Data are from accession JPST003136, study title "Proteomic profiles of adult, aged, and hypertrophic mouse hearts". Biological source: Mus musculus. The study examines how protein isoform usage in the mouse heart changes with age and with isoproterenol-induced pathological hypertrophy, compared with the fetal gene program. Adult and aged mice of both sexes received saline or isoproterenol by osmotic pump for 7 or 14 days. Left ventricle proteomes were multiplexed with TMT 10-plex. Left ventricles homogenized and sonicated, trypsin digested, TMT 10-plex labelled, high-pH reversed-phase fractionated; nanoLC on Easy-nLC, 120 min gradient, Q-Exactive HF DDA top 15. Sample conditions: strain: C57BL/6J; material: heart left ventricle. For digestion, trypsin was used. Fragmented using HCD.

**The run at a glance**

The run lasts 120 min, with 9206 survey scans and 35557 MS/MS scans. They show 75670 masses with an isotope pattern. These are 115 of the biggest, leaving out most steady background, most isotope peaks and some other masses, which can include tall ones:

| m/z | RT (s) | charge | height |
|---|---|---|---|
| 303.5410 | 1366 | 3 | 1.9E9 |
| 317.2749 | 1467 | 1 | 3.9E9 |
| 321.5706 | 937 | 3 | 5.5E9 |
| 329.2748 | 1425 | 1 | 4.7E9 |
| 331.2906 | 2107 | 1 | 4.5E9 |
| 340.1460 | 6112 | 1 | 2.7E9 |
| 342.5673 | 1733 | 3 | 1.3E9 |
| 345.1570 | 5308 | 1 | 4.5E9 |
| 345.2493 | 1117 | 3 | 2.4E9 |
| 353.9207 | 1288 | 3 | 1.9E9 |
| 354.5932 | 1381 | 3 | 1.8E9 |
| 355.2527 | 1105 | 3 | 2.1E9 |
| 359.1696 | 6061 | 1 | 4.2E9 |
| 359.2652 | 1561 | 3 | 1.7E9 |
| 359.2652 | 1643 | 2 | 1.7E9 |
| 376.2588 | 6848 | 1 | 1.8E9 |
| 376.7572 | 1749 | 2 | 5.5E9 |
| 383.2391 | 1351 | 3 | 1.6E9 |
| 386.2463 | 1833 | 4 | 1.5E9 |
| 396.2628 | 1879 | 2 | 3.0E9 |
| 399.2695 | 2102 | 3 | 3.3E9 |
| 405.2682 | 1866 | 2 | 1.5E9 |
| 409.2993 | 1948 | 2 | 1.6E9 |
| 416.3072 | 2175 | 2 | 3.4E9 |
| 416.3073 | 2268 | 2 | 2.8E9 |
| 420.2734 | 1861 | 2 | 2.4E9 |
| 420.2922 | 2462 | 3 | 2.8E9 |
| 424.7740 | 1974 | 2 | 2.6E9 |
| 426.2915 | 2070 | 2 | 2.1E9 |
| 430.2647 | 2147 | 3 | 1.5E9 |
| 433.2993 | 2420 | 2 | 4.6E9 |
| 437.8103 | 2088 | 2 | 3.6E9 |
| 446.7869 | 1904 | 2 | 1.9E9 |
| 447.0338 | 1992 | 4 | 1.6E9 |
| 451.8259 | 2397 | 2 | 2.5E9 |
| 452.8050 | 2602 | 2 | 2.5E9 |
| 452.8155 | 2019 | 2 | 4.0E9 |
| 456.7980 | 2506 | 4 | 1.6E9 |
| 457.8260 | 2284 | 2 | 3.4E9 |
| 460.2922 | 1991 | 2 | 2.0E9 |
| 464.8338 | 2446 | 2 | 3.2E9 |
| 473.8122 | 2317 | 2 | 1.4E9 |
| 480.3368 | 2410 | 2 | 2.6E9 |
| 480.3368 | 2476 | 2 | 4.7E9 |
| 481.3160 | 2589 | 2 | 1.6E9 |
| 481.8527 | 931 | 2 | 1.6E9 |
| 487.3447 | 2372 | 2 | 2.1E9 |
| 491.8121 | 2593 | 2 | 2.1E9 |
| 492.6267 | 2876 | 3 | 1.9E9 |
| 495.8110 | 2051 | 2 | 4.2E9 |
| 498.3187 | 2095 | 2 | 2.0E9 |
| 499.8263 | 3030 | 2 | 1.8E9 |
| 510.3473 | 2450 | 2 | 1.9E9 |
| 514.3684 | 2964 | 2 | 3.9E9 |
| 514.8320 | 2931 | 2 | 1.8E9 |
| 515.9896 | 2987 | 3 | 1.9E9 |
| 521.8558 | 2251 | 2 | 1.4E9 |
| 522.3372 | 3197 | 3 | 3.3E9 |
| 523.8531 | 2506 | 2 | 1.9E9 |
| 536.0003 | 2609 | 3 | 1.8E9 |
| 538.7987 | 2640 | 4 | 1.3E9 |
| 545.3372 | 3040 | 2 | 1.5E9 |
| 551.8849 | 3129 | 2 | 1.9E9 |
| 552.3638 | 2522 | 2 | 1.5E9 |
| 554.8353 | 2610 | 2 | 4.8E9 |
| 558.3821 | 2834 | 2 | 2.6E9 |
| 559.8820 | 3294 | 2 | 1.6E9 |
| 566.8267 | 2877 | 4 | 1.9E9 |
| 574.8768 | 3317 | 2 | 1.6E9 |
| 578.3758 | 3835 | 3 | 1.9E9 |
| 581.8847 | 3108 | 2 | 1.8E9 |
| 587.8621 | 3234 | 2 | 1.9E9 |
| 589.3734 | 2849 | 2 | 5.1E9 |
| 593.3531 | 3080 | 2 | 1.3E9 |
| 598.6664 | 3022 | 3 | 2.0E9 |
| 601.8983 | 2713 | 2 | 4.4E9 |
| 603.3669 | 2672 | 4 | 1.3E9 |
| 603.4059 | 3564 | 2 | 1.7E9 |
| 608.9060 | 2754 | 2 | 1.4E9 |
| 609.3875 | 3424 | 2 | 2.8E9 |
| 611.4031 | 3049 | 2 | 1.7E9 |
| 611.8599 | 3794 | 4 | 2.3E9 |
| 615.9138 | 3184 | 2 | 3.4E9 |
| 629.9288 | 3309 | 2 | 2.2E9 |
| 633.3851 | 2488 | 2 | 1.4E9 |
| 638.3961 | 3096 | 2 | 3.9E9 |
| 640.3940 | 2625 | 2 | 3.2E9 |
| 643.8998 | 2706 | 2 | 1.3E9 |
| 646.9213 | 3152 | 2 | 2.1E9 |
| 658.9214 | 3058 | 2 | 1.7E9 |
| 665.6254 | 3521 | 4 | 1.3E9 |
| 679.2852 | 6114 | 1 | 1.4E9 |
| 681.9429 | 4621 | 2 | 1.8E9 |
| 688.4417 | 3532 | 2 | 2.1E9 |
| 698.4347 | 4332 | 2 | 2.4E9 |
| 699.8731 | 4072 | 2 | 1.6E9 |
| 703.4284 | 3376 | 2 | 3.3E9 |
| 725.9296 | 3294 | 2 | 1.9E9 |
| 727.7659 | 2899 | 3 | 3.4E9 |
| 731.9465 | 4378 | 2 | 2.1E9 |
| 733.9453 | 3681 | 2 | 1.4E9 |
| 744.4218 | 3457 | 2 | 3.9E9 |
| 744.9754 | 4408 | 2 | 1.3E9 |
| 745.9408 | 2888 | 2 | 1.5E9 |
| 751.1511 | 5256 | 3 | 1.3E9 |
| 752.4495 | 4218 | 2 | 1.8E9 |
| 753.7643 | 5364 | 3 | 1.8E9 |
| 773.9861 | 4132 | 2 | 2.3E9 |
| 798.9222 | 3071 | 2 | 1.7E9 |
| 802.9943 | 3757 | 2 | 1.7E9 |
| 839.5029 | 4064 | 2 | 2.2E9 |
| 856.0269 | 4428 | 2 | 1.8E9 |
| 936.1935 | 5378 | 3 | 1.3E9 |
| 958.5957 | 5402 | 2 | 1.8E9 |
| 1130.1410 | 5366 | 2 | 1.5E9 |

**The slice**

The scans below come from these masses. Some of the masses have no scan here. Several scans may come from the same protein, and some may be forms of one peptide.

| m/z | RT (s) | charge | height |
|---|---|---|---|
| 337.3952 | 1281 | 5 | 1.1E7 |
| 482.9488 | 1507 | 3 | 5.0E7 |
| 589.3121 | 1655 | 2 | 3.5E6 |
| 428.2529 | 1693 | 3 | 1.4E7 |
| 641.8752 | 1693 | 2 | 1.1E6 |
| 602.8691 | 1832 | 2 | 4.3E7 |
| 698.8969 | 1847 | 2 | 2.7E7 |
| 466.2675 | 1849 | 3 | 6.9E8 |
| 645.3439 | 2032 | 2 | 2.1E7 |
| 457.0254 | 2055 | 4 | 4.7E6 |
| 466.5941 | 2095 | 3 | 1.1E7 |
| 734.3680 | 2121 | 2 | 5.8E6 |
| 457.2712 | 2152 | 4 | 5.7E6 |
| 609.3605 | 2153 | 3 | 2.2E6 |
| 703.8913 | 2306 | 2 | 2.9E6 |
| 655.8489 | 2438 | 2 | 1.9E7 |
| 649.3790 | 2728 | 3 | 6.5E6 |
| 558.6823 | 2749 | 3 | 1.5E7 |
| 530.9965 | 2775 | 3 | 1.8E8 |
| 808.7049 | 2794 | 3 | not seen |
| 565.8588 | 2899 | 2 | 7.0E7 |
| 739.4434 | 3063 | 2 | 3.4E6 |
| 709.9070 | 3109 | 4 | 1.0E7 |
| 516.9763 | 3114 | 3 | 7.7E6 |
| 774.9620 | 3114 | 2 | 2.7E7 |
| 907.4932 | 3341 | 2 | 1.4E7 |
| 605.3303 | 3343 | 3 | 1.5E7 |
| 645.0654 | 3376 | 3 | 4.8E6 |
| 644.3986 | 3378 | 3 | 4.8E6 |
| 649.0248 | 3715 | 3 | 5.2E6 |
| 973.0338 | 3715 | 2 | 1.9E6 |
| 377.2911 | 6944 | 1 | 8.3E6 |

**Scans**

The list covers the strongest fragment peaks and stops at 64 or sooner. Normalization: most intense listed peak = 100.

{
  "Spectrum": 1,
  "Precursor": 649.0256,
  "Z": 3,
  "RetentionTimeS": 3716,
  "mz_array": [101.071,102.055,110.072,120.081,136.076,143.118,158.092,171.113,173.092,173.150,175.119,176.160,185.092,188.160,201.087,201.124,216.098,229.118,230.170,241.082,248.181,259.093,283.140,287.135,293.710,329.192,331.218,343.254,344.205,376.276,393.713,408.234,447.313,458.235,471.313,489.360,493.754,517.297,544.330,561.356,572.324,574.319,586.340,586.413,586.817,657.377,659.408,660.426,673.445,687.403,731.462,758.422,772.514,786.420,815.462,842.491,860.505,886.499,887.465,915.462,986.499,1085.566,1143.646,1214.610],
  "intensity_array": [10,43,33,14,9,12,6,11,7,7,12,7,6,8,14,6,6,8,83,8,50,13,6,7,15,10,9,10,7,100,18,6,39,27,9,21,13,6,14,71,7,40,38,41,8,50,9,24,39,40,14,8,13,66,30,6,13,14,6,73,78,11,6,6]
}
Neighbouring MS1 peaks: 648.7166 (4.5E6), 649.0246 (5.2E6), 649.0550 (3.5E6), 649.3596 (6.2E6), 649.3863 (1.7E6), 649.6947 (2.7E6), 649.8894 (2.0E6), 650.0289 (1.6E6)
Assignment: (+229.16)-LQDAEEAVEAVNAK(+229.16) (99%)
Protein: Myosin-6 (Myh6, Q02566) (or a close relative)
What each peak is:
mz,ion
376.276,y1
447.313,y2
561.356,y3
660.426,y4
731.462,y5
860.505,y6
343.254,b1
471.313,b2
586.340,b3
657.377,b4
786.420,b5
915.462,b6
986.499,b7
1085.566,b8
1214.610,b9
544.330,y3-NH3
842.491,y6-H2O
758.422,a5
887.465,a6
143.118,internal-AV-CO
171.113,internal-AV
173.092,internal-AE-CO
201.087,internal-AE
201.124,internal-VE-CO
229.118,internal-VE
241.082,internal-EE-H2O
259.093,internal-EE
101.071,imm(Q)
102.055,imm(E)
230.170,whole tag

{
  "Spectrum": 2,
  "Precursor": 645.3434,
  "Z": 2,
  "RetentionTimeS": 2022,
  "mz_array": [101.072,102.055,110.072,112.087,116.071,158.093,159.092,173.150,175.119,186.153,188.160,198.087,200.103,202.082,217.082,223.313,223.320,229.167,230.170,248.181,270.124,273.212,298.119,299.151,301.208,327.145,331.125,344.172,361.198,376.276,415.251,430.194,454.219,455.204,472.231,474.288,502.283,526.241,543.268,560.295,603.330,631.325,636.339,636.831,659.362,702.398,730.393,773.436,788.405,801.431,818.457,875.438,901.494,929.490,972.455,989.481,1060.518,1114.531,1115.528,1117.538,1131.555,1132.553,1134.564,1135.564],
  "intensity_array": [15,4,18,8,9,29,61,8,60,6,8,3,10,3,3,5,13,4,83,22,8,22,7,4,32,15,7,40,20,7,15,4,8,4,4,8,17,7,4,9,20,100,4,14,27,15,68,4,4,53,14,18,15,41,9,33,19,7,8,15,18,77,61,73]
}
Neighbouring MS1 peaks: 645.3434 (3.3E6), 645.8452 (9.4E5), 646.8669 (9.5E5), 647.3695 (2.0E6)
Assignment: (+229.16)-ANSEVAQWR (99%)
Protein: Myosin-6 (Myh6, Q02566) (or a close relative)
What each peak is:
mz,ion
175.119,y1
361.198,y2
560.295,y4
659.362,y5
788.405,y6
875.438,y7
989.481,y8
301.208,b1
415.251,b2
502.283,b3
631.325,b4
730.393,b5
801.431,b6
929.490,b7
158.093,y1-NH3
344.172,y2-NH3
472.231,y3-NH3
543.268,y4-NH3
972.455,y8-NH3
273.212,a1
474.288,a3
603.330,a4
702.398,a5
773.436,a6
901.494,a7
636.339,p-H2O(2+)
636.831,p-NH3(2+)
200.103,internal-AQ
202.082,internal-NS
217.082,internal-SE
331.125,internal-NSE
430.194,internal-NSEV
101.072,imm(Q)
102.055,imm(E)
112.087,imm(R-NH3)
159.092,imm(W)
230.170,whole tag

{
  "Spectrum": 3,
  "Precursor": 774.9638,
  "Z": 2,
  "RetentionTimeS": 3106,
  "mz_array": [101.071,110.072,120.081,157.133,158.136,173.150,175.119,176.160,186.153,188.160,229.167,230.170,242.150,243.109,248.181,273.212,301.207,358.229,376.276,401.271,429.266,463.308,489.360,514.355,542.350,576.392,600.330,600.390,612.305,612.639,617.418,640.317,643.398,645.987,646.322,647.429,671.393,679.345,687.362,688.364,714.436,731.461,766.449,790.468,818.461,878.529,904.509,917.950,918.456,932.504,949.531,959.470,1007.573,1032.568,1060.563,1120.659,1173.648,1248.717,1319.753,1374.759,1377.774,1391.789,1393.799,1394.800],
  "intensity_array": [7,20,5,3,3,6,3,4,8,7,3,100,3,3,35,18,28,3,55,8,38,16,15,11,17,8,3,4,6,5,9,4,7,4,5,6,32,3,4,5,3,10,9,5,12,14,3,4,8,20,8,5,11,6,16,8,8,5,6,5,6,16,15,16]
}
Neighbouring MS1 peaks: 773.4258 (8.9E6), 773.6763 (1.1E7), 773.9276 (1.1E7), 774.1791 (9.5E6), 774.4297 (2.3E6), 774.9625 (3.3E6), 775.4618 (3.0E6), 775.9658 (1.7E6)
Assignment: (+229.16)-AQLEFNQIK(+229.16) (99%)
Protein: Myosin-6 (Myh6, Q02566) (or a close relative)
What each peak is:
mz,ion
376.276,y1
489.360,y2
617.418,y3
731.461,y4
878.529,y5
1007.573,y6
1120.659,y7
1248.717,y8
301.207,b1
429.266,b2
542.350,b3
671.393,b4
818.461,b5
932.504,b6
1060.563,b7
1173.648,b8
600.390,y3-NH3
714.436,y4-NH3
273.212,a1
401.271,a2
514.355,a3
643.398,a4
790.468,a5
904.509,a6
1032.568,a7
766.449,p-NH3(2+)
242.150,internal-QL
243.109,internal-NQ
101.071,imm(Q)
120.081,imm(F)
230.170,whole tag

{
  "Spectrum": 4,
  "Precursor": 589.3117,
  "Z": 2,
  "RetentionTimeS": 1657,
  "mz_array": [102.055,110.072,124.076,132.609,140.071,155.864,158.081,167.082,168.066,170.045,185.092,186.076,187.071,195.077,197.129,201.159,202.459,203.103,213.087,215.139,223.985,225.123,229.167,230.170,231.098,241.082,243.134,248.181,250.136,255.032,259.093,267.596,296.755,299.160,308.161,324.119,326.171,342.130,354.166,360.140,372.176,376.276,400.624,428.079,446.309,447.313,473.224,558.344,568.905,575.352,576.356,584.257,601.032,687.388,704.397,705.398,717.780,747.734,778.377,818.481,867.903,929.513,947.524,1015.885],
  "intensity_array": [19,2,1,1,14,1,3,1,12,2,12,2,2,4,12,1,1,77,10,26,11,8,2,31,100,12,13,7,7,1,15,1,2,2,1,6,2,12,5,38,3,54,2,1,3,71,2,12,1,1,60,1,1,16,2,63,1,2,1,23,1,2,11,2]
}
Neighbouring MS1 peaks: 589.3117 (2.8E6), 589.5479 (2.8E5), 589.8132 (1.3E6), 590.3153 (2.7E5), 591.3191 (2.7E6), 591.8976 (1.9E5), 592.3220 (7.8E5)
Assignment: TEELEEAK(+229.16) (99%)
Protein: Myosin-6 (Myh6, Q02566) (or a close relative)
What each peak is:
mz,ion
376.276,y1
447.313,y2
576.356,y3
705.398,y4
818.481,y5
947.524,y6
231.098,b2
360.140,b3
473.224,b4
558.344,y3-H2O
687.388,y4-H2O
929.513,y6-H2O
213.087,b2-H2O
342.130,b3-H2O
584.257,b5-H2O
203.103,a2
215.139,internal-EL-CO
225.123,internal-EL-H2O
241.082,internal-EE-H2O
243.134,internal-EL
259.093,internal-EE
354.166,internal-EEL-H2O
372.176,internal-EEL
102.055,imm(E)
230.170,whole tag

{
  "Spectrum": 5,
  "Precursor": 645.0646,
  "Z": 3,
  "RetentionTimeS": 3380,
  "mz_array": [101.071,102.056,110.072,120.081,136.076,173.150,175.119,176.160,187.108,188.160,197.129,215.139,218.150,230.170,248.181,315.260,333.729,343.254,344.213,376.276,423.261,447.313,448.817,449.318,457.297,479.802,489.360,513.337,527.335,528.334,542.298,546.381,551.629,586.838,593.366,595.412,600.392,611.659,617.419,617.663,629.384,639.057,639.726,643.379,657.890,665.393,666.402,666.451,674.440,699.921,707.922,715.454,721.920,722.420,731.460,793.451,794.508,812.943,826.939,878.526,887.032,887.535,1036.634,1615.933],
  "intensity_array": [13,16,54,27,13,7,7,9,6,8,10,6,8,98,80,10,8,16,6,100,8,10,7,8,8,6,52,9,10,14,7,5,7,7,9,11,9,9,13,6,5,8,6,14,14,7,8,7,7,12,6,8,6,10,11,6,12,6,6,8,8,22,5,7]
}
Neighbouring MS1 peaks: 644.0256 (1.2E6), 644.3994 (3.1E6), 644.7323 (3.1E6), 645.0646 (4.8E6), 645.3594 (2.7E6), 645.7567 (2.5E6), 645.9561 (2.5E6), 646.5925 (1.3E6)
Assignment: (+229.16)-ILRAQLEFNQIK(+229.16) at M+2 (99%)
Protein: Myosin-6 (Myh6, Q02566) (or a close relative)
What each peak is:
mz,ion
376.276,y1
489.360,y2
617.419,y3
731.460,y4
878.526,y5
343.254,b1
527.335,b7(2+)
657.890,b9(2+)
721.920,b10(2+)
600.392,y3-NH3
595.412,b3-NH3
666.451,b4-NH3
333.729,b4-NH3(2+)
794.508,b5-NH3
1036.634,b7-NH3
315.260,a1
101.071,imm(Q)
102.056,imm(E)
120.081,imm(F)
230.170,whole tag
722.420,b10(2+) isotope

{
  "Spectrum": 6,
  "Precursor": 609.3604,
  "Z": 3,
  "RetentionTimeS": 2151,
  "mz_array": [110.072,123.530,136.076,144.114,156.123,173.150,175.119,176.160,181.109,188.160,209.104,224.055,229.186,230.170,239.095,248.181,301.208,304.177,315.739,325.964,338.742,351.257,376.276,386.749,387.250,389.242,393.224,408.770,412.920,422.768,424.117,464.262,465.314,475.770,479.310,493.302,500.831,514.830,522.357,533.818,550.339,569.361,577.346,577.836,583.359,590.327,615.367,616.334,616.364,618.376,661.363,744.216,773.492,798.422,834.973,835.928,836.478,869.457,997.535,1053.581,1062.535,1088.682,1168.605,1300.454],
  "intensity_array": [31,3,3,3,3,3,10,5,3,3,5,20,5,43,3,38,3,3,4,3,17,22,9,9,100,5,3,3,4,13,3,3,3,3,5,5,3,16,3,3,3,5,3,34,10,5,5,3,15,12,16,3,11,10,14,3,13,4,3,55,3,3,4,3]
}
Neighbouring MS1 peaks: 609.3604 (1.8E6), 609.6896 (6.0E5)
Assignment: (+229.16)-AK(+229.16)N(+0.98)ALAHALQSSR (99%)
Protein: Myosin-6 (Myh6, Q02566) (or a close relative)
What each peak is:
mz,ion
175.119,y1
590.327,y5
661.363,y6
798.422,y7
869.457,y8
1053.581,y10
1168.605,y11
301.208,b1
773.492,b3
387.250,b3(2+)
422.768,b4(2+)
479.310,b5(2+)
514.830,b6(2+)
583.359,b7(2+)
181.109,internal-AH-CO
209.104,internal-AH
393.224,internal-ALAH
110.072,imm(H)
230.170,whole tag

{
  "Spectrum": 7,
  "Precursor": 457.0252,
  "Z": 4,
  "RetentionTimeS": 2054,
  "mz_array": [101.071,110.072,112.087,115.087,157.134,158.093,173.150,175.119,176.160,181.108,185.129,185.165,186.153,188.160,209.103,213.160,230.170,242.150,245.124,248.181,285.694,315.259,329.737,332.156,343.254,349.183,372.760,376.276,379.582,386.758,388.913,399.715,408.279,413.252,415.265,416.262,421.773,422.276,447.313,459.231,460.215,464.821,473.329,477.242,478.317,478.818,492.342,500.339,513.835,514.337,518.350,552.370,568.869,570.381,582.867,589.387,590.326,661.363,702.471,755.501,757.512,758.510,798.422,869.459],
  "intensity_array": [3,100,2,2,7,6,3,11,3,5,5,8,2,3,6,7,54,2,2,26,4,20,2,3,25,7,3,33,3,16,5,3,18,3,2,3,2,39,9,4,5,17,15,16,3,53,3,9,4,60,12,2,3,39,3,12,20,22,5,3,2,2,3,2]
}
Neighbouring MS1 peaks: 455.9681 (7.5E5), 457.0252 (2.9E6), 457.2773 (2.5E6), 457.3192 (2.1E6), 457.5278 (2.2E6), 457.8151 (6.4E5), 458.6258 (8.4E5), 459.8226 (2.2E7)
Relative to scan 6, this peptide measures about 0.99 Da lighter. The peaks in common include that scan's y1, y5, y6, y7 and y8. Shifted by that mass, divided by the ion's charge: that scan's b3(2+) to 386.758, b4(2+) to 422.276, b5(2+) to 478.818, b6(2+) to 514.337, b7(2+) to 582.867.
Assignment: (+229.16)-AK(+229.16)NALAHALQSSR (99%)
Protein: Myosin-6 (Myh6, Q02566) (or a close relative)
What each peak is:
mz,ion
175.119,y1
349.183,y3
477.242,y4
590.326,y5
661.363,y6
798.422,y7
399.715,y7(2+)
869.459,y8
329.737,b2(2+)
386.758,b3(2+)
422.276,b4(2+)
478.818,b5(2+)
514.337,b6(2+)
582.867,b7(2+)
388.913,b7(3+)
158.093,y1-NH3
245.124,y2-NH3
332.156,y3-NH3
459.231,y4-H2O
460.215,y4-NH3
157.134,internal-AL-CO
181.108,internal-AH-CO
185.129,internal-AL
209.103,internal-AH
242.150,internal-LQ
101.071,imm(Q)
110.072,imm(H)
112.087,imm(R-NH3)
230.170,whole tag

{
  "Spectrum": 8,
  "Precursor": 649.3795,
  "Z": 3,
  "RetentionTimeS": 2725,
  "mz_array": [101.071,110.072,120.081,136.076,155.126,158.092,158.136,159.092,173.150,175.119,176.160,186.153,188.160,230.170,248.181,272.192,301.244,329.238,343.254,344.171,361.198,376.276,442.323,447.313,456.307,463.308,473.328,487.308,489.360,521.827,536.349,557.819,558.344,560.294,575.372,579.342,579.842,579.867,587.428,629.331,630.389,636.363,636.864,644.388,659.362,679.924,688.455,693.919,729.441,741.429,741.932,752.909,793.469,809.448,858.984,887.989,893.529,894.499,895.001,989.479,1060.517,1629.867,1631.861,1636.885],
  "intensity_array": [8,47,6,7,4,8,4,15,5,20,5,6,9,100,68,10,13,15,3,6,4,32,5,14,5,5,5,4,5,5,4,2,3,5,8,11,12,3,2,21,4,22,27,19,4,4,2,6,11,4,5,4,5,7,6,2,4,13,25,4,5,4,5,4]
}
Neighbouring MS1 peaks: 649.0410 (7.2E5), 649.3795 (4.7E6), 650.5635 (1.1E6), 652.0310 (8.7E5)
Against scan 2, this peptide measures about 656.44 Da heavier. Shared peaks include that scan's y1, y2, y4, y5 and y8.
Assignment: (+229.16)-VLSK(+229.16)ANSEVAQWR (99%)
Protein: Myosin-6 (Myh6, Q02566) (or a close relative)
What each peak is:
mz,ion
175.119,y1
361.198,y2
560.294,y4
659.362,y5
989.479,y8
1060.517,y9
752.909,y11(2+)
809.448,y12(2+)
329.238,b1
442.323,b2
536.349,b6(2+)
579.867,b7(2+)
644.388,b8(2+)
693.919,b9(2+)
729.441,b10(2+)
793.469,b11(2+)
158.092,y1-NH3
344.171,y2-NH3
301.244,a1
101.071,imm(Q)
159.092,imm(W)
230.170,whole tag

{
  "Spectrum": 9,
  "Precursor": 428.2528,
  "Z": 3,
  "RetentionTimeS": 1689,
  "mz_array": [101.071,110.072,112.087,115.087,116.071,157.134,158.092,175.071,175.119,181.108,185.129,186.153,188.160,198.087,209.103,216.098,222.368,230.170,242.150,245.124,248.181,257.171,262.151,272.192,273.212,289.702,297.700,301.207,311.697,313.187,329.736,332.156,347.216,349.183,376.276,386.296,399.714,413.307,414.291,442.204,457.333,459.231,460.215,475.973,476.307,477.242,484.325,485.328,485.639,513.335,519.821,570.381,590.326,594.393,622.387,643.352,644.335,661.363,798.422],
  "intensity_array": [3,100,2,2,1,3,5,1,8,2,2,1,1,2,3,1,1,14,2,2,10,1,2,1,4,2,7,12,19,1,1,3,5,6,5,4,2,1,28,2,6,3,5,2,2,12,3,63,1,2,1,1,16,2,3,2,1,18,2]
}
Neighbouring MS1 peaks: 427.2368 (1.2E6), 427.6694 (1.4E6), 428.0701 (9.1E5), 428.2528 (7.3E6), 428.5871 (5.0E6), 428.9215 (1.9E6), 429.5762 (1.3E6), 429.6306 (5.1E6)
Against scan 7, the neutral mass is about 542.34 Da lighter. The peaks in common include scan 7's y1, y3, y4, y5, y6, y7 and y7(2+). Moved by the same mass, divided by the ion's charge: that scan's b7(2+) to 311.697 (b4(2+) here).
Assignment: (+229.16)-ALAHALQSSR (99%)
Protein: Myosin-6 (Myh6, Q02566) (or a close relative)
What each peak is:
mz,ion
175.119,y1
262.151,y2
349.183,y3
477.242,y4
590.326,y5
661.363,y6
798.422,y7
399.714,y7(2+)
301.207,b1
414.291,b2
485.328,b3
622.387,b4
311.697,b4(2+)
347.216,b5(2+)
158.092,y1-NH3
245.124,y2-NH3
332.156,y3-NH3
459.231,y4-H2O
460.215,y4-NH3
643.352,y6-H2O
644.335,y6-NH3
273.212,a1
386.296,a2
457.333,a3
594.393,a4
157.134,internal-LA-CO
175.071,internal-SS
181.108,internal-AH-CO
185.129,internal-LA
198.087,internal-QS-H2O
209.103,internal-AH
216.098,internal-QS
242.150,internal-LQ
313.187,internal-ALQ
101.071,imm(Q)
110.072,imm(H)
112.087,imm(R-NH3)
230.170,whole tag

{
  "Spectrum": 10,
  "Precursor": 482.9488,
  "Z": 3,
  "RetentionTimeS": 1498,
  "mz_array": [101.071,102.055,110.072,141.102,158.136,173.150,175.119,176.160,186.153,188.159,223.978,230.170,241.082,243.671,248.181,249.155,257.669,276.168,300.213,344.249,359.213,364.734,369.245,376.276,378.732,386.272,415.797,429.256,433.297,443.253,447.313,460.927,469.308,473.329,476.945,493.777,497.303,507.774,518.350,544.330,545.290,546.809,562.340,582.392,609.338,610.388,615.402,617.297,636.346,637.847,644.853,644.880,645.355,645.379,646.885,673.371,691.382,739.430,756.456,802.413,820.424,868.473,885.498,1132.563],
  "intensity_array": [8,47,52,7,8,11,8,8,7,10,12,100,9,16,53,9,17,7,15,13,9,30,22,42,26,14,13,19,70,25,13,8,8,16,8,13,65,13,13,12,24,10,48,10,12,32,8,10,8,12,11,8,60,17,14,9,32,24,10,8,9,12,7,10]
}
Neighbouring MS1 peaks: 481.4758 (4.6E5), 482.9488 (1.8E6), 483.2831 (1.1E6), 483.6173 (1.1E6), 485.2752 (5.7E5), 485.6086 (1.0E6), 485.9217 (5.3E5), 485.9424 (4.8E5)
Assignment: (+229.16)-RQLEEEGK(+229.16) (99%)
Protein: Myosin-6 (Myh6, Q02566)
What each peak is:
mz,ion
376.276,y1
433.297,y2
562.340,y3
691.382,y4
820.424,y5
386.272,b1
257.669,b2(2+)
756.456,b4
378.732,b4(2+)
885.498,b5
443.253,b5(2+)
507.774,b6(2+)
544.330,y3-H2O
673.371,y4-H2O
802.413,y5-H2O
497.303,b2-NH3
249.155,b2-NH3(2+)
610.388,b3-NH3
739.430,b4-NH3
868.473,b5-NH3
476.945,p-H2O(3+)
101.071,imm(Q)
102.055,imm(E)
230.170,whole tag

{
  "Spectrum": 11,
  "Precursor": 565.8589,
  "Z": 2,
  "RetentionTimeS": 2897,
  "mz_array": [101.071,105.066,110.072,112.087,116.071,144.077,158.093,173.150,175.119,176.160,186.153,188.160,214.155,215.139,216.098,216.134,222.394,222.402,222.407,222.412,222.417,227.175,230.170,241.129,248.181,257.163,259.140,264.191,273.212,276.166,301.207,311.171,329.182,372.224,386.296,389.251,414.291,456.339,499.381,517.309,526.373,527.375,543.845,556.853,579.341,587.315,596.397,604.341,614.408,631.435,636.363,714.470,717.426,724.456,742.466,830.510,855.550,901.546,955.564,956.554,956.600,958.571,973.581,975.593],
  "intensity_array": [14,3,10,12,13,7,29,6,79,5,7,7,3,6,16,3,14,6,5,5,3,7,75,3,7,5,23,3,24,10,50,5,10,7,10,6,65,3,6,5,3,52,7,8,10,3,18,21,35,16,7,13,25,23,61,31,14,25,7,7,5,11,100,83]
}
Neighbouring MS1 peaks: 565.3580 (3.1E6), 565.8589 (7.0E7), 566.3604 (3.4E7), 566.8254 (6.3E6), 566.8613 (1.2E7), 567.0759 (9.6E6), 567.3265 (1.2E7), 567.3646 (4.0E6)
Assignment: (+229.16)-ALISQLTR (99%)
Protein: Myosin-6 (Myh6, Q02566) (or a close relative)
What each peak is:
mz,ion
175.119,y1
276.166,y2
389.251,y3
517.309,y4
604.341,y5
717.426,y6
830.510,y7
301.207,b1
414.291,b2
527.375,b3
614.408,b4
742.466,b5
855.550,b6
956.600,b7
158.093,y1-NH3
259.140,y2-NH3
372.224,y3-NH3
587.315,y5-NH3
596.397,b4-H2O
724.456,b5-H2O
273.212,a1
386.296,a2
499.381,a3
714.470,a5
556.853,p-H2O(2+)
215.139,internal-LT
216.098,internal-SQ
227.175,internal-LI
311.171,internal-ISQ-H2O
329.182,internal-ISQ
101.071,imm(Q)
112.087,imm(R-NH3)
230.170,whole tag

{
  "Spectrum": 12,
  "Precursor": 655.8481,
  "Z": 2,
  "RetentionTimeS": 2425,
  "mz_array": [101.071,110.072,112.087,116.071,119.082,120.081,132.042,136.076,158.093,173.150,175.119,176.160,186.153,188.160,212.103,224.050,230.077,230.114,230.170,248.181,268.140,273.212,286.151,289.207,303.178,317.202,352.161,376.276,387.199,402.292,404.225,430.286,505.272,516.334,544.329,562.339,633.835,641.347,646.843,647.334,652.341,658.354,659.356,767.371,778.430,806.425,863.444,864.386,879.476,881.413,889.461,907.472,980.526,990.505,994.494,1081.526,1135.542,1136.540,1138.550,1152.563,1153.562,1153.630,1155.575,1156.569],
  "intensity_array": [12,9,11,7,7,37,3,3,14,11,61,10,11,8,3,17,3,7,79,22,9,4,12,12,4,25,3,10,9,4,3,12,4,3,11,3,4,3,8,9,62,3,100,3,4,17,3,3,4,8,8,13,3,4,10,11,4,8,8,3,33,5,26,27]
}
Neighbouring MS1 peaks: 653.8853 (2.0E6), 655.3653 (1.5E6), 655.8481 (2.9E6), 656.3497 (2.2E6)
Assignment: (+229.16)-SLNDFTTQR (99%)
Protein: Myosin-6 (Myh6, Q02566)
What each peak is:
mz,ion
175.119,y1
303.178,y2
404.225,y3
505.272,y4
652.341,y5
767.371,y6
881.413,y7
994.494,y8
317.202,b1
430.286,b2
544.329,b3
659.356,b4
806.425,b5
907.472,b6
158.093,y1-NH3
286.151,y2-NH3
387.199,y3-NH3
864.386,y7-NH3
641.347,b4-H2O
889.461,b6-H2O
990.505,b7-H2O
289.207,a1
402.292,a2
516.334,a3
778.430,a5
879.476,a6
646.843,p-H2O(2+)
647.334,p-NH3(2+)
212.103,internal-TQ-H2O
230.077,internal-ND
230.114,internal-TQ
101.071,imm(Q)
112.087,imm(R-NH3)
120.081,imm(F)
230.170,whole tag

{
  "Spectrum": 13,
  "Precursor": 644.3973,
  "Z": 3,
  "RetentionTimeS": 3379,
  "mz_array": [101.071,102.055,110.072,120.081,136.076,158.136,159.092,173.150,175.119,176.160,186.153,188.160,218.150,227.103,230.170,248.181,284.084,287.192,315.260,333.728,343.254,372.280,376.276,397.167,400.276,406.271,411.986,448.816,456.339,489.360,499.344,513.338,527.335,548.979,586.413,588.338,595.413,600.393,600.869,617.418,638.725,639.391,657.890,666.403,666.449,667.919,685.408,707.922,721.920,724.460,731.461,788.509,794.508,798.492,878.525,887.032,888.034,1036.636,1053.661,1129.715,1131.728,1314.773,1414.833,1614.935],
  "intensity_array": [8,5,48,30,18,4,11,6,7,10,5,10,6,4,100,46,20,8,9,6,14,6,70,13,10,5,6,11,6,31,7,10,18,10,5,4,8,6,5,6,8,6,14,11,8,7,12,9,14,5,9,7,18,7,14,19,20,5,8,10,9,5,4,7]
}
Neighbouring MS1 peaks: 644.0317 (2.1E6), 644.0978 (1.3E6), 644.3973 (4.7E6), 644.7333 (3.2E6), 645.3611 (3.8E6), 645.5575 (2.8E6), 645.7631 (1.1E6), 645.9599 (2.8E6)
Relative to scan 3, the neutral mass is about 382.26 Da heavier. Shared peaks include that scan's y1, y2, y3, y4 and y5. Shifted by that mass: that scan's b4 to 1053.661 (b7 here), b6 to 1314.773 (b9 here).
Assignment: (+229.16)-ILRAQLEFNQIK(+229.16) (99%)
Protein: Myosin-6 (Myh6, Q02566) (or a close relative)
What each peak is:
mz,ion
376.276,y1
489.360,y2
617.418,y3
731.461,y4
878.525,y5
343.254,b1
456.339,b2
406.271,b5(2+)
1053.661,b7
527.335,b7(2+)
600.869,b8(2+)
1314.773,b9
657.890,b9(2+)
721.920,b10(2+)
600.393,y3-NH3
595.413,b3-NH3
666.449,b4-NH3
333.728,b4-NH3(2+)
794.508,b5-NH3
1036.636,b7-NH3
315.260,a1
638.725,p-NH3(3+)
101.071,imm(Q)
102.055,imm(E)
120.081,imm(F)
230.170,whole tag

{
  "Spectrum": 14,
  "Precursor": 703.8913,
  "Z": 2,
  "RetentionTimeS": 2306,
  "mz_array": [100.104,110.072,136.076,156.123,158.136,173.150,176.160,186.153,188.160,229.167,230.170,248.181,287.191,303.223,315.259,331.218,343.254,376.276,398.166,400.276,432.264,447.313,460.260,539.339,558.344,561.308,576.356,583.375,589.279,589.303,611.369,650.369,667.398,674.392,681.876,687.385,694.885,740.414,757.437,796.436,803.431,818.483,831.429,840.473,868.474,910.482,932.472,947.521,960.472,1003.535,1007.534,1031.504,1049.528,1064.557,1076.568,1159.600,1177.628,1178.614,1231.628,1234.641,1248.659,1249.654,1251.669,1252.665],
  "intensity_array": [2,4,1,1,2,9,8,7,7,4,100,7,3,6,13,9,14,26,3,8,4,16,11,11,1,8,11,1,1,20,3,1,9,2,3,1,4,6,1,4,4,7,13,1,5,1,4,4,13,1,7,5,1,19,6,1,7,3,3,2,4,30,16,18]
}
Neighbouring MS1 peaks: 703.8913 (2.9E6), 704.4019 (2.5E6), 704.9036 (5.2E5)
Compared with scan 4, this peptide measures about 229.16 Da heavier. Recurring here: scan 4's y1, y2, y3, y5 and y6. Moved by the same mass: that scan's b2 to 460.260, b3 to 589.303.
Assignment: (+229.16)-TEELEEAK(+229.16) (99%)
Protein: Myosin-6 (Myh6, Q02566) (or a close relative)
What each peak is:
mz,ion
376.276,y1
447.313,y2
576.356,y3
818.483,y5
947.521,y6
1076.568,y7
331.218,b1
460.260,b2
589.303,b3
831.429,b5
960.472,b6
1031.504,b7
558.344,y3-H2O
687.385,y4-H2O
303.223,a1
432.264,a2
561.308,a3
803.431,a5
932.472,a6
694.885,p-H2O(2+)
230.170,whole tag

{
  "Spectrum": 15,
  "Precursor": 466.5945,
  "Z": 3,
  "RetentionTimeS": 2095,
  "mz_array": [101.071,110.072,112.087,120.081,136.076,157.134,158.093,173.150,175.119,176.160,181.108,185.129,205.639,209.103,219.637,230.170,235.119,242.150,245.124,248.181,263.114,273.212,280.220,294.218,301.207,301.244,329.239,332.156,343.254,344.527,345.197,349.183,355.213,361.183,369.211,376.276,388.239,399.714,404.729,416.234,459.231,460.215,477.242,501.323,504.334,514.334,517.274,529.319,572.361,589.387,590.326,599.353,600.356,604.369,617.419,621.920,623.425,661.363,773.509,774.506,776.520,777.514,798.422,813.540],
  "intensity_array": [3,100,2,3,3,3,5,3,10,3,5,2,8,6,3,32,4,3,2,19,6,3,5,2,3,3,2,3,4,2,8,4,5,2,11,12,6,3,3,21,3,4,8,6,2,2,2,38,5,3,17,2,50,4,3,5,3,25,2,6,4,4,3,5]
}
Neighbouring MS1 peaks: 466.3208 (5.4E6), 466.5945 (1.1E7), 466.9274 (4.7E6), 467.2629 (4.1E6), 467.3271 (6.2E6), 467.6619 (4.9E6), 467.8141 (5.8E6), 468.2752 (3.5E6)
Compared with scan 6, this peptide measures about 428.30 Da lighter. Recurring here: scan 6's y1, y5, y6 and y7. Moved by the same mass, divided by the ion's charge: scan 6's b3 to 345.197 (b1 here), b7(2+) to 369.211 (b5(2+) here).
Assignment: (+229.16)-N(+0.98)ALAHALQSSR (99%)
Protein: Myosin-6 (Myh6, Q02566) (or a close relative)
What each peak is:
mz,ion
175.119,y1
349.183,y3
477.242,y4
590.326,y5
661.363,y6
798.422,y7
399.714,y7(2+)
345.197,b1
416.234,b2
529.319,b3
600.356,b4
369.211,b5(2+)
404.729,b6(2+)
158.093,y1-NH3
245.124,y2-NH3
332.156,y3-NH3
459.231,y4-H2O
460.215,y4-NH3
388.239,a2
501.323,a3
572.361,a4
157.134,internal-AL-CO
181.108,internal-AH-CO
185.129,internal-AL
209.103,internal-AH
242.150,internal-LQ
101.071,imm(Q)
110.072,imm(H)
112.087,imm(R-NH3)
230.170,whole tag

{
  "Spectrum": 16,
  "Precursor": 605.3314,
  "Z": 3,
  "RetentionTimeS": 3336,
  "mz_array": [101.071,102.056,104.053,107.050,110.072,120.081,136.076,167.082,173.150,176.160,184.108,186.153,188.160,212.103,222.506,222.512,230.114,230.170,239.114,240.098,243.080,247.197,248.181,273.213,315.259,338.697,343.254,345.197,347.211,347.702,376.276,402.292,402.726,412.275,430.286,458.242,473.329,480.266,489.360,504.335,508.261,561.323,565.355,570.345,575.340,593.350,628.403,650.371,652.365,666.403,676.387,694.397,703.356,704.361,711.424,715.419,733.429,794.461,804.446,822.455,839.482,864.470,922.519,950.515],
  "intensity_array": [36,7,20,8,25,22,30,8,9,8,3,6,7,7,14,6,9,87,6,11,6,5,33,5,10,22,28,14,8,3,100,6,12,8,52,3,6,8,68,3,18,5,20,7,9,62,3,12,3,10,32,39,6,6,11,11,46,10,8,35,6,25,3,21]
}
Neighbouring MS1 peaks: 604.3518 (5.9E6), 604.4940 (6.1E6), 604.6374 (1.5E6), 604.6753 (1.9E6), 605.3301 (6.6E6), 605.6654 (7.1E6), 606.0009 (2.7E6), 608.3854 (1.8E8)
Assignment: (+229.16)-LSYTQQMEDLK(+229.16) (99%)
Protein: Myosin-6 (Myh6, Q02566)
What each peak is:
mz,ion
376.276,y1
489.360,y2
733.429,y4
864.470,y5
343.254,b1
430.286,b2
593.350,b3
694.397,b4
822.455,b5
950.515,b6
715.419,y4-H2O
412.275,b2-H2O
575.340,b3-H2O
676.387,b4-H2O
804.446,b5-H2O
315.259,a1
402.292,a2
565.355,a3
666.403,a4
794.461,a5
922.519,a6
212.103,internal-TQ-H2O
230.114,internal-TQ
101.071,imm(Q)
102.056,imm(E)
104.053,imm(M)
136.076,imm(Y)
230.170,whole tag

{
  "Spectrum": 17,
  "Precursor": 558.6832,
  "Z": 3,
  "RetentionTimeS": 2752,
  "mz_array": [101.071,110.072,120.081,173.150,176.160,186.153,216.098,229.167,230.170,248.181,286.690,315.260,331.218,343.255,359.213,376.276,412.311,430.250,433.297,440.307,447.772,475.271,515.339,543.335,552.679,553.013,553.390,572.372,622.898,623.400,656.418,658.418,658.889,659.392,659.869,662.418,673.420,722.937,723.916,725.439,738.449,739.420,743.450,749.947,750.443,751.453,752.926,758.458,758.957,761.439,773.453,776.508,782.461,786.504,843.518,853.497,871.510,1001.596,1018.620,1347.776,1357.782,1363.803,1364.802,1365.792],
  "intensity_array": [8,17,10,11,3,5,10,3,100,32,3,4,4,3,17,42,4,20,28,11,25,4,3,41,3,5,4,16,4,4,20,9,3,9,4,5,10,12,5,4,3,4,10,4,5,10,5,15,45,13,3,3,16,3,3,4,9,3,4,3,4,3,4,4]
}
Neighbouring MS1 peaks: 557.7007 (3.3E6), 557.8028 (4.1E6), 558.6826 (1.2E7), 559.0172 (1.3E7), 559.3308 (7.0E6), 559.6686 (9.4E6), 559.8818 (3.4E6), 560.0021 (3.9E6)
Assignment: (+229.16)-EALISQLTRGK(+229.16) (99%)
Protein: Myosin-6 (Myh6, Q02566) (or a close relative)
What each peak is:
mz,ion
376.276,y1
433.297,y2
1018.620,y7
622.898,y9(2+)
658.418,y10(2+)
359.213,b1
430.250,b2
543.335,b3
656.418,b4
743.450,b5
871.510,b6
572.372,y3-NH3
286.690,y3-NH3(2+)
673.420,y4-NH3
786.504,y5-NH3
1001.596,y7-NH3
725.439,b5-H2O
853.497,b6-H2O
331.218,a1
515.339,a3
843.518,a6
552.679,p-H2O(3+)
101.071,imm(Q)
230.170,whole tag
553.013,p-H2O(3+) isotope
623.400,y9(2+) isotope

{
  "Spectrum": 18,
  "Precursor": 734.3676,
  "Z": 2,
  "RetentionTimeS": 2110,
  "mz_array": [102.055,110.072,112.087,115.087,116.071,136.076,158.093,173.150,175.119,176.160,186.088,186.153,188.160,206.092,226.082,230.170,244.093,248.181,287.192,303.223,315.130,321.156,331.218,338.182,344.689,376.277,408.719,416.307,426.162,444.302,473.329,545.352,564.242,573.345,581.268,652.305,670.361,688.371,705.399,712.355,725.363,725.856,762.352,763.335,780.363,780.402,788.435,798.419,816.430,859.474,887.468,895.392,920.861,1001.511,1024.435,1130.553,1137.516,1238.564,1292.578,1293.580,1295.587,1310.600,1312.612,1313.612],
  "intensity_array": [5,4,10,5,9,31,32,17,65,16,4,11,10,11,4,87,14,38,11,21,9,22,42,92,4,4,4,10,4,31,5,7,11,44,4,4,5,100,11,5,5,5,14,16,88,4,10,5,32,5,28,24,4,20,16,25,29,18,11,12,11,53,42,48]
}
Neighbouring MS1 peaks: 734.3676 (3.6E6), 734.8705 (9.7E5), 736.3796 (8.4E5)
Assignment: (+229.16)-TLEDQANEYR (99%)
Protein: Myosin-6 (Myh6, Q02566)
What each peak is:
mz,ion
175.119,y1
338.182,y2
581.268,y4
652.305,y5
780.363,y6
895.392,y7
1024.435,y8
1137.516,y9
331.218,b1
444.302,b2
573.345,b3
688.371,b4
816.430,b5
887.468,b6
1001.511,b7
1130.553,b8
158.093,y1-NH3
321.156,y2-NH3
564.242,y4-NH3
762.352,y6-H2O
763.335,y6-NH3
670.361,b4-H2O
798.419,b5-H2O
303.223,a1
416.307,a2
545.352,a3
788.435,a5
859.474,a6
725.363,p-H2O(2+)
725.856,p-NH3(2+)
186.088,internal-AN
244.093,internal-DQ
315.130,internal-DQA
102.055,imm(E)
112.087,imm(R-NH3)
136.076,imm(Y)
230.170,whole tag

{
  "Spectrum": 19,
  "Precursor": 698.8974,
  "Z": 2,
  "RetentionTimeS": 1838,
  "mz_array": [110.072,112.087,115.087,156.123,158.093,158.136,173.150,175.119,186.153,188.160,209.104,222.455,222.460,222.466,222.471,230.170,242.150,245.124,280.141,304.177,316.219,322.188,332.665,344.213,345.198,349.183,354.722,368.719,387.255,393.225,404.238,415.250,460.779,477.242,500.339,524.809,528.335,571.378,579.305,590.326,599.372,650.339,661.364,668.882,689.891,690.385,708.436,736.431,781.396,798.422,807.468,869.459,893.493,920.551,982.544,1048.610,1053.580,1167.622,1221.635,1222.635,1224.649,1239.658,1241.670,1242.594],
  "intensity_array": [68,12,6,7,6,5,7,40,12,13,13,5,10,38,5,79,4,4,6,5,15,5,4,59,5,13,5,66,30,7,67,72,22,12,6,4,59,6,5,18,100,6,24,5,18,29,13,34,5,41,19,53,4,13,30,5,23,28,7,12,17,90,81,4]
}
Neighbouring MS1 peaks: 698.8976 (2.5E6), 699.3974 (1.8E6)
Relative to scan 15, this peptide measures about 0.98 Da lighter. The peaks in common include scan 15's y1, y3, y4, y5, y6 and y7. Shifted by that mass, divided by the ion's charge: that scan's b1 to 344.213, b2 to 415.250, b3 to 528.335, b4 to 599.372, b5(2+) to 368.719.
Assignment: (+229.16)-NALAHALQSSR (99%)
Protein: Myosin-6 (Myh6, Q02566) (or a close relative)
What each peak is:
mz,ion
175.119,y1
349.183,y3
477.242,y4
590.326,y5
661.364,y6
798.422,y7
869.459,y8
982.544,y9
1053.580,y10
344.213,b1
415.250,b2
528.335,b3
599.372,b4
736.431,b5
368.719,b5(2+)
807.468,b6
404.238,b6(2+)
920.551,b7
460.779,b7(2+)
1048.610,b8
524.809,b8(2+)
158.093,y1-NH3
245.124,y2-NH3
781.396,y7-NH3
316.219,a1
387.255,a2
500.339,a3
571.378,a4
708.436,a5
689.891,p-H2O(2+)
690.385,p-NH3(2+)
209.104,internal-AH
242.150,internal-LQ
280.141,internal-AHA
322.188,internal-LAH
393.225,internal-ALAH
110.072,imm(H)
112.087,imm(R-NH3)
230.170,whole tag

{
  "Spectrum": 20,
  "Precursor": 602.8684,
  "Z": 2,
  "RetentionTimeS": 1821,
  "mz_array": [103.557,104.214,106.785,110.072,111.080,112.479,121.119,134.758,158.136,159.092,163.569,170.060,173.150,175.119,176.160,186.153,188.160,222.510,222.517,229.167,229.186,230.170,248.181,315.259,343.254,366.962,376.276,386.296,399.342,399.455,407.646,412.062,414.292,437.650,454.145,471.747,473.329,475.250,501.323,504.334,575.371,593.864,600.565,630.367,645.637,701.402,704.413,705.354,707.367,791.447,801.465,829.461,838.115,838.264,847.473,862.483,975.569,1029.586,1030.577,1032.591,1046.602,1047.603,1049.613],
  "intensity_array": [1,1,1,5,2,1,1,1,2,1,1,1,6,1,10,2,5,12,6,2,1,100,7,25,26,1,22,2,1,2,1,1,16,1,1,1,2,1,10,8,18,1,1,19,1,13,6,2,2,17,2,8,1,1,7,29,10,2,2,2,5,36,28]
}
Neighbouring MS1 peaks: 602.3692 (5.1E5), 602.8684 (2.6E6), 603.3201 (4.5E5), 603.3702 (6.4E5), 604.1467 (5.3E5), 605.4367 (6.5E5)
Assignment: (+229.16)-IASEAQK(+229.16) (55%) / (+229.16)-LASEAQK(+229.16) (45%)
Protein: Myosin-6 (Myh6, Q02566) (or a close relative)
What each peak is (top candidate):
mz,ion
376.276,y1
504.334,y2
575.371,y3
704.413,y4
791.447,y5
862.483,y6
343.254,b1
414.292,b2
501.323,b3
630.367,b4
701.402,b5
829.461,b6
315.259,a1
386.296,a2
473.329,a3
801.465,a6
593.864,p-H2O(2+)
230.170,whole tag

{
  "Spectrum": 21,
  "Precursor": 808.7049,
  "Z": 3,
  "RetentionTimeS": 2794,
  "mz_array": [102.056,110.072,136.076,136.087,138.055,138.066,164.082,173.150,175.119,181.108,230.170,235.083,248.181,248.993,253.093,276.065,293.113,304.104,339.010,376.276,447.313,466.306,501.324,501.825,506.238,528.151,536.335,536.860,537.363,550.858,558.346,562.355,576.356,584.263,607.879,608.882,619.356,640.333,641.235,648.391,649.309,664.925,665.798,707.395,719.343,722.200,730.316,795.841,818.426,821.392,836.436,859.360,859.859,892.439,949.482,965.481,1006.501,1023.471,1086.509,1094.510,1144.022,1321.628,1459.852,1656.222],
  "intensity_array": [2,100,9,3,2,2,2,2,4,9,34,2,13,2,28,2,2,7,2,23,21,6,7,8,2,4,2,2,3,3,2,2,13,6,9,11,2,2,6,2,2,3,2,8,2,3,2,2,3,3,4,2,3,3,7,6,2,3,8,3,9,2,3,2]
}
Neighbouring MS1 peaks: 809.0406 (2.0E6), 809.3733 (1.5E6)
Assignment: HDC(+57.02)DLLREQYEEEMEAK(+229.16) (99%)
Protein: Myosin-6 (Myh6, Q02566)
What each peak is:
mz,ion
376.276,y1
447.313,y2
576.356,y3
707.395,y4
836.436,y5
965.481,y6
892.439,y12(2+)
1006.501,y14(2+)
1086.509,y15(2+)
1144.022,y16(2+)
253.093,b2
528.151,b4
641.235,b5
584.263,b9(2+)
665.798,b10(2+)
730.316,b11(2+)
859.360,b13(2+)
558.346,y3-H2O
818.426,y5-H2O
235.083,b2-H2O
276.065,internal-DC(+57.02)
293.113,internal-YE
102.056,imm(E)
110.072,imm(H)
136.076,imm(Y)
230.170,whole tag
859.859,b13(2+) isotope

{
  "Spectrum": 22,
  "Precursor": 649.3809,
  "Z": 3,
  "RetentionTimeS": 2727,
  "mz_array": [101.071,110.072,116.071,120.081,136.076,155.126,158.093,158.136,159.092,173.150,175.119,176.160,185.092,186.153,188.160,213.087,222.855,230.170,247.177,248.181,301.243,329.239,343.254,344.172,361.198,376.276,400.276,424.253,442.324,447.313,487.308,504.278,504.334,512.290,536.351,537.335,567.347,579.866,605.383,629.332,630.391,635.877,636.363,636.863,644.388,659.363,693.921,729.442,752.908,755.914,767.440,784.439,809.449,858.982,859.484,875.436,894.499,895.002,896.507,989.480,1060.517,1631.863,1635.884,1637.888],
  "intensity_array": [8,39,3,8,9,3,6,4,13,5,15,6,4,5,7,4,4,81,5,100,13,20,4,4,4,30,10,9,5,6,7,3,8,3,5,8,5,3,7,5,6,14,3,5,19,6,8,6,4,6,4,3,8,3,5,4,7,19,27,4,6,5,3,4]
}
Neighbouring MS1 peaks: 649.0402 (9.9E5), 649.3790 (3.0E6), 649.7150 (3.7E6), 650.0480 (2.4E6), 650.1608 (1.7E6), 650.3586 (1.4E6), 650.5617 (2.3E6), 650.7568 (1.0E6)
Same precursor as scan 8 and at about the same time. Shared peaks include scan 8's b10(2+), y1, y2, y5, y8, y9, y11(2+) and y12(2+).
Assignment: (+229.16)-VLSK(+229.16)ANSEVAQWR (99%)
Protein: Myosin-6 (Myh6, Q02566) (or a close relative)
What each peak is:
mz,ion
175.119,y1
361.198,y2
659.363,y5
875.436,y7
989.480,y8
1060.517,y9
752.908,y11(2+)
809.449,y12(2+)
329.239,b1
442.324,b2
536.351,b6(2+)
579.866,b7(2+)
644.388,b8(2+)
693.921,b9(2+)
729.442,b10(2+)
158.093,y1-NH3
344.172,y2-NH3
635.877,b8-NH3(2+)
301.243,a1
101.071,imm(Q)
159.092,imm(W)
230.170,whole tag

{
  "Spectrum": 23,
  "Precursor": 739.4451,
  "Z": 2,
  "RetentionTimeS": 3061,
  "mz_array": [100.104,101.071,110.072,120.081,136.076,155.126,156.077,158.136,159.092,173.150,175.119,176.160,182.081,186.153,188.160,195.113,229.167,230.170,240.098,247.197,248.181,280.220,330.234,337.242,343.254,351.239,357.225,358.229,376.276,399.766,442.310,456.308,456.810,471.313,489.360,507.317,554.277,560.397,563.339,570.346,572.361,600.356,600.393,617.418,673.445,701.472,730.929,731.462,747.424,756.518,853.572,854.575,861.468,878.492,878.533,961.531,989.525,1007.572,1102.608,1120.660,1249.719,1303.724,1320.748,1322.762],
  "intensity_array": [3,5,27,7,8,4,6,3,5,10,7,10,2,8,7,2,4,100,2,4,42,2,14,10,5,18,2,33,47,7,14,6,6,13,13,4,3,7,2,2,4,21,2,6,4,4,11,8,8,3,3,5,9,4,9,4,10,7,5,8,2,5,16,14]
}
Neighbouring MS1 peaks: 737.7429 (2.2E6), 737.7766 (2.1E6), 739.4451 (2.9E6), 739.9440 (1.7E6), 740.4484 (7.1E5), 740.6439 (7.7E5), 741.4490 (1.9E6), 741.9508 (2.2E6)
Against scan 3, this peptide measures about 71.04 Da lighter. Shared peaks include that scan's y1, y2, y3, y4, y5, y6 and y7. Moved by the same mass: that scan's b2 to 358.229 (b1 here), b3 to 471.313 (b2 here), b4 to 600.356 (b3 here), b5 to 747.424 (b4 here), b6 to 861.468 (b5 here).
Assignment: (+229.16)-QLEFNQIK(+229.16) (99%)
Protein: Myosin-6 (Myh6, Q02566) (or a close relative)
What each peak is:
mz,ion
376.276,y1
489.360,y2
617.418,y3
731.462,y4
878.533,y5
1007.572,y6
1120.660,y7
358.229,b1
471.313,b2
600.356,b3
747.424,b4
861.468,b5
989.525,b6
1102.608,b7
600.393,y3-NH3
330.234,a1
572.361,a3
961.531,a6
730.929,p-NH3(2+)
101.071,imm(Q)
120.081,imm(F)
230.170,whole tag

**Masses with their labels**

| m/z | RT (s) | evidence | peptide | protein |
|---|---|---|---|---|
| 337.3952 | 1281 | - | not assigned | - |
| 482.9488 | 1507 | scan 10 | (+229.16)-RQLEEEGK(+229.16) | Myh6 |
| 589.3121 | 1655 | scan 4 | TEELEEAK(+229.16) | Myh6 (or a close relative) |
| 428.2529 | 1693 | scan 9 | (+229.16)-ALAHALQSSR | Myh6 (or a close relative) |
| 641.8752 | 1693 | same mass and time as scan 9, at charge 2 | (+229.16)-ALAHALQSSR | Myh6 (or a close relative) |
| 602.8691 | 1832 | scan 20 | (+229.16)-IASEAQK(+229.16) (I or L uncertain) | Myh6 (or a close relative) |
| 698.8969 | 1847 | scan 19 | (+229.16)-NALAHALQSSR | Myh6 (or a close relative) |
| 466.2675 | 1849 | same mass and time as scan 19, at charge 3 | (+229.16)-NALAHALQSSR | Myh6 (or a close relative) |
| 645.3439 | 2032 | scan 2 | (+229.16)-ANSEVAQWR | Myh6 (or a close relative) |
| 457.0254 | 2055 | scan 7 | (+229.16)-AK(+229.16)NALAHALQSSR | Myh6 (or a close relative) |
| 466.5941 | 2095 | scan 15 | (+229.16)-N(+0.98)ALAHALQSSR | Myh6 (or a close relative) |
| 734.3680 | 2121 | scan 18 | (+229.16)-TLEDQANEYR | Myh6 |
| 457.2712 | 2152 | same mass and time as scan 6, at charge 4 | (+229.16)-AK(+229.16)N(+0.98)ALAHALQSSR | Myh6 (or a close relative) |
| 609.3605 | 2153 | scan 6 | (+229.16)-AK(+229.16)N(+0.98)ALAHALQSSR | Myh6 (or a close relative) |
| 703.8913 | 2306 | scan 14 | (+229.16)-TEELEEAK(+229.16) | Myh6 (or a close relative) |
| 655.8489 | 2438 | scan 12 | (+229.16)-SLNDFTTQR | Myh6 |
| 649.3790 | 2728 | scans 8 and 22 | (+229.16)-VLSK(+229.16)ANSEVAQWR | Myh6 (or a close relative) |
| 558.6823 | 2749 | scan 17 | (+229.16)-EALISQLTRGK(+229.16) | Myh6 (or a close relative) |
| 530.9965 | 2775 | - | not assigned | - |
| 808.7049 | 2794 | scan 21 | HDC(+57.02)DLLREQYEEEMEAK(+229.16) | Myh6 |
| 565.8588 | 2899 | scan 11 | (+229.16)-ALISQLTR | Myh6 (or a close relative) |
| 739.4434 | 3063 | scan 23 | (+229.16)-QLEFNQIK(+229.16) | Myh6 (or a close relative) |
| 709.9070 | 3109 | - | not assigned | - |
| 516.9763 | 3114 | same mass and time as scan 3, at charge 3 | (+229.16)-AQLEFNQIK(+229.16) | Myh6 (or a close relative) |
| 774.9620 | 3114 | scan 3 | (+229.16)-AQLEFNQIK(+229.16) | Myh6 (or a close relative) |
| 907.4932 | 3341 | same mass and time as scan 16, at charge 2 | (+229.16)-LSYTQQMEDLK(+229.16) | Myh6 |
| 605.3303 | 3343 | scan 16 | (+229.16)-LSYTQQMEDLK(+229.16) | Myh6 |
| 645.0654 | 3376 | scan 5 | (+229.16)-ILRAQLEFNQIK(+229.16) at M+2 | Myh6 (or a close relative) |
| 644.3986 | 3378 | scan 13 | (+229.16)-ILRAQLEFNQIK(+229.16) | Myh6 (or a close relative) |
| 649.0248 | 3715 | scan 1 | (+229.16)-LQDAEEAVEAVNAK(+229.16) | Myh6 (or a close relative) |
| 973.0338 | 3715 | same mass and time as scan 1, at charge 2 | (+229.16)-LQDAEEAVEAVNAK(+229.16) | Myh6 (or a close relative) |
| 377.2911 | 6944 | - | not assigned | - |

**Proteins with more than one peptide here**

- Scans 1, 2, 3, 4, 5, 6, 7, 8, 9, 10, 11, 12, 13, 14, 15, 16, 17, 18, 19, 20, 21, 22 and 23: 18 peptides of Myosin-6 (Myh6, Q02566). These scans cover residues 1253-1262, 1271-1279, 1297-1356, 1362-1374, 1385-1392, 1399-1412, 1560-1571 and 1637-1643 of its 1938 residues. 13 of the peptides could also come from a close relative.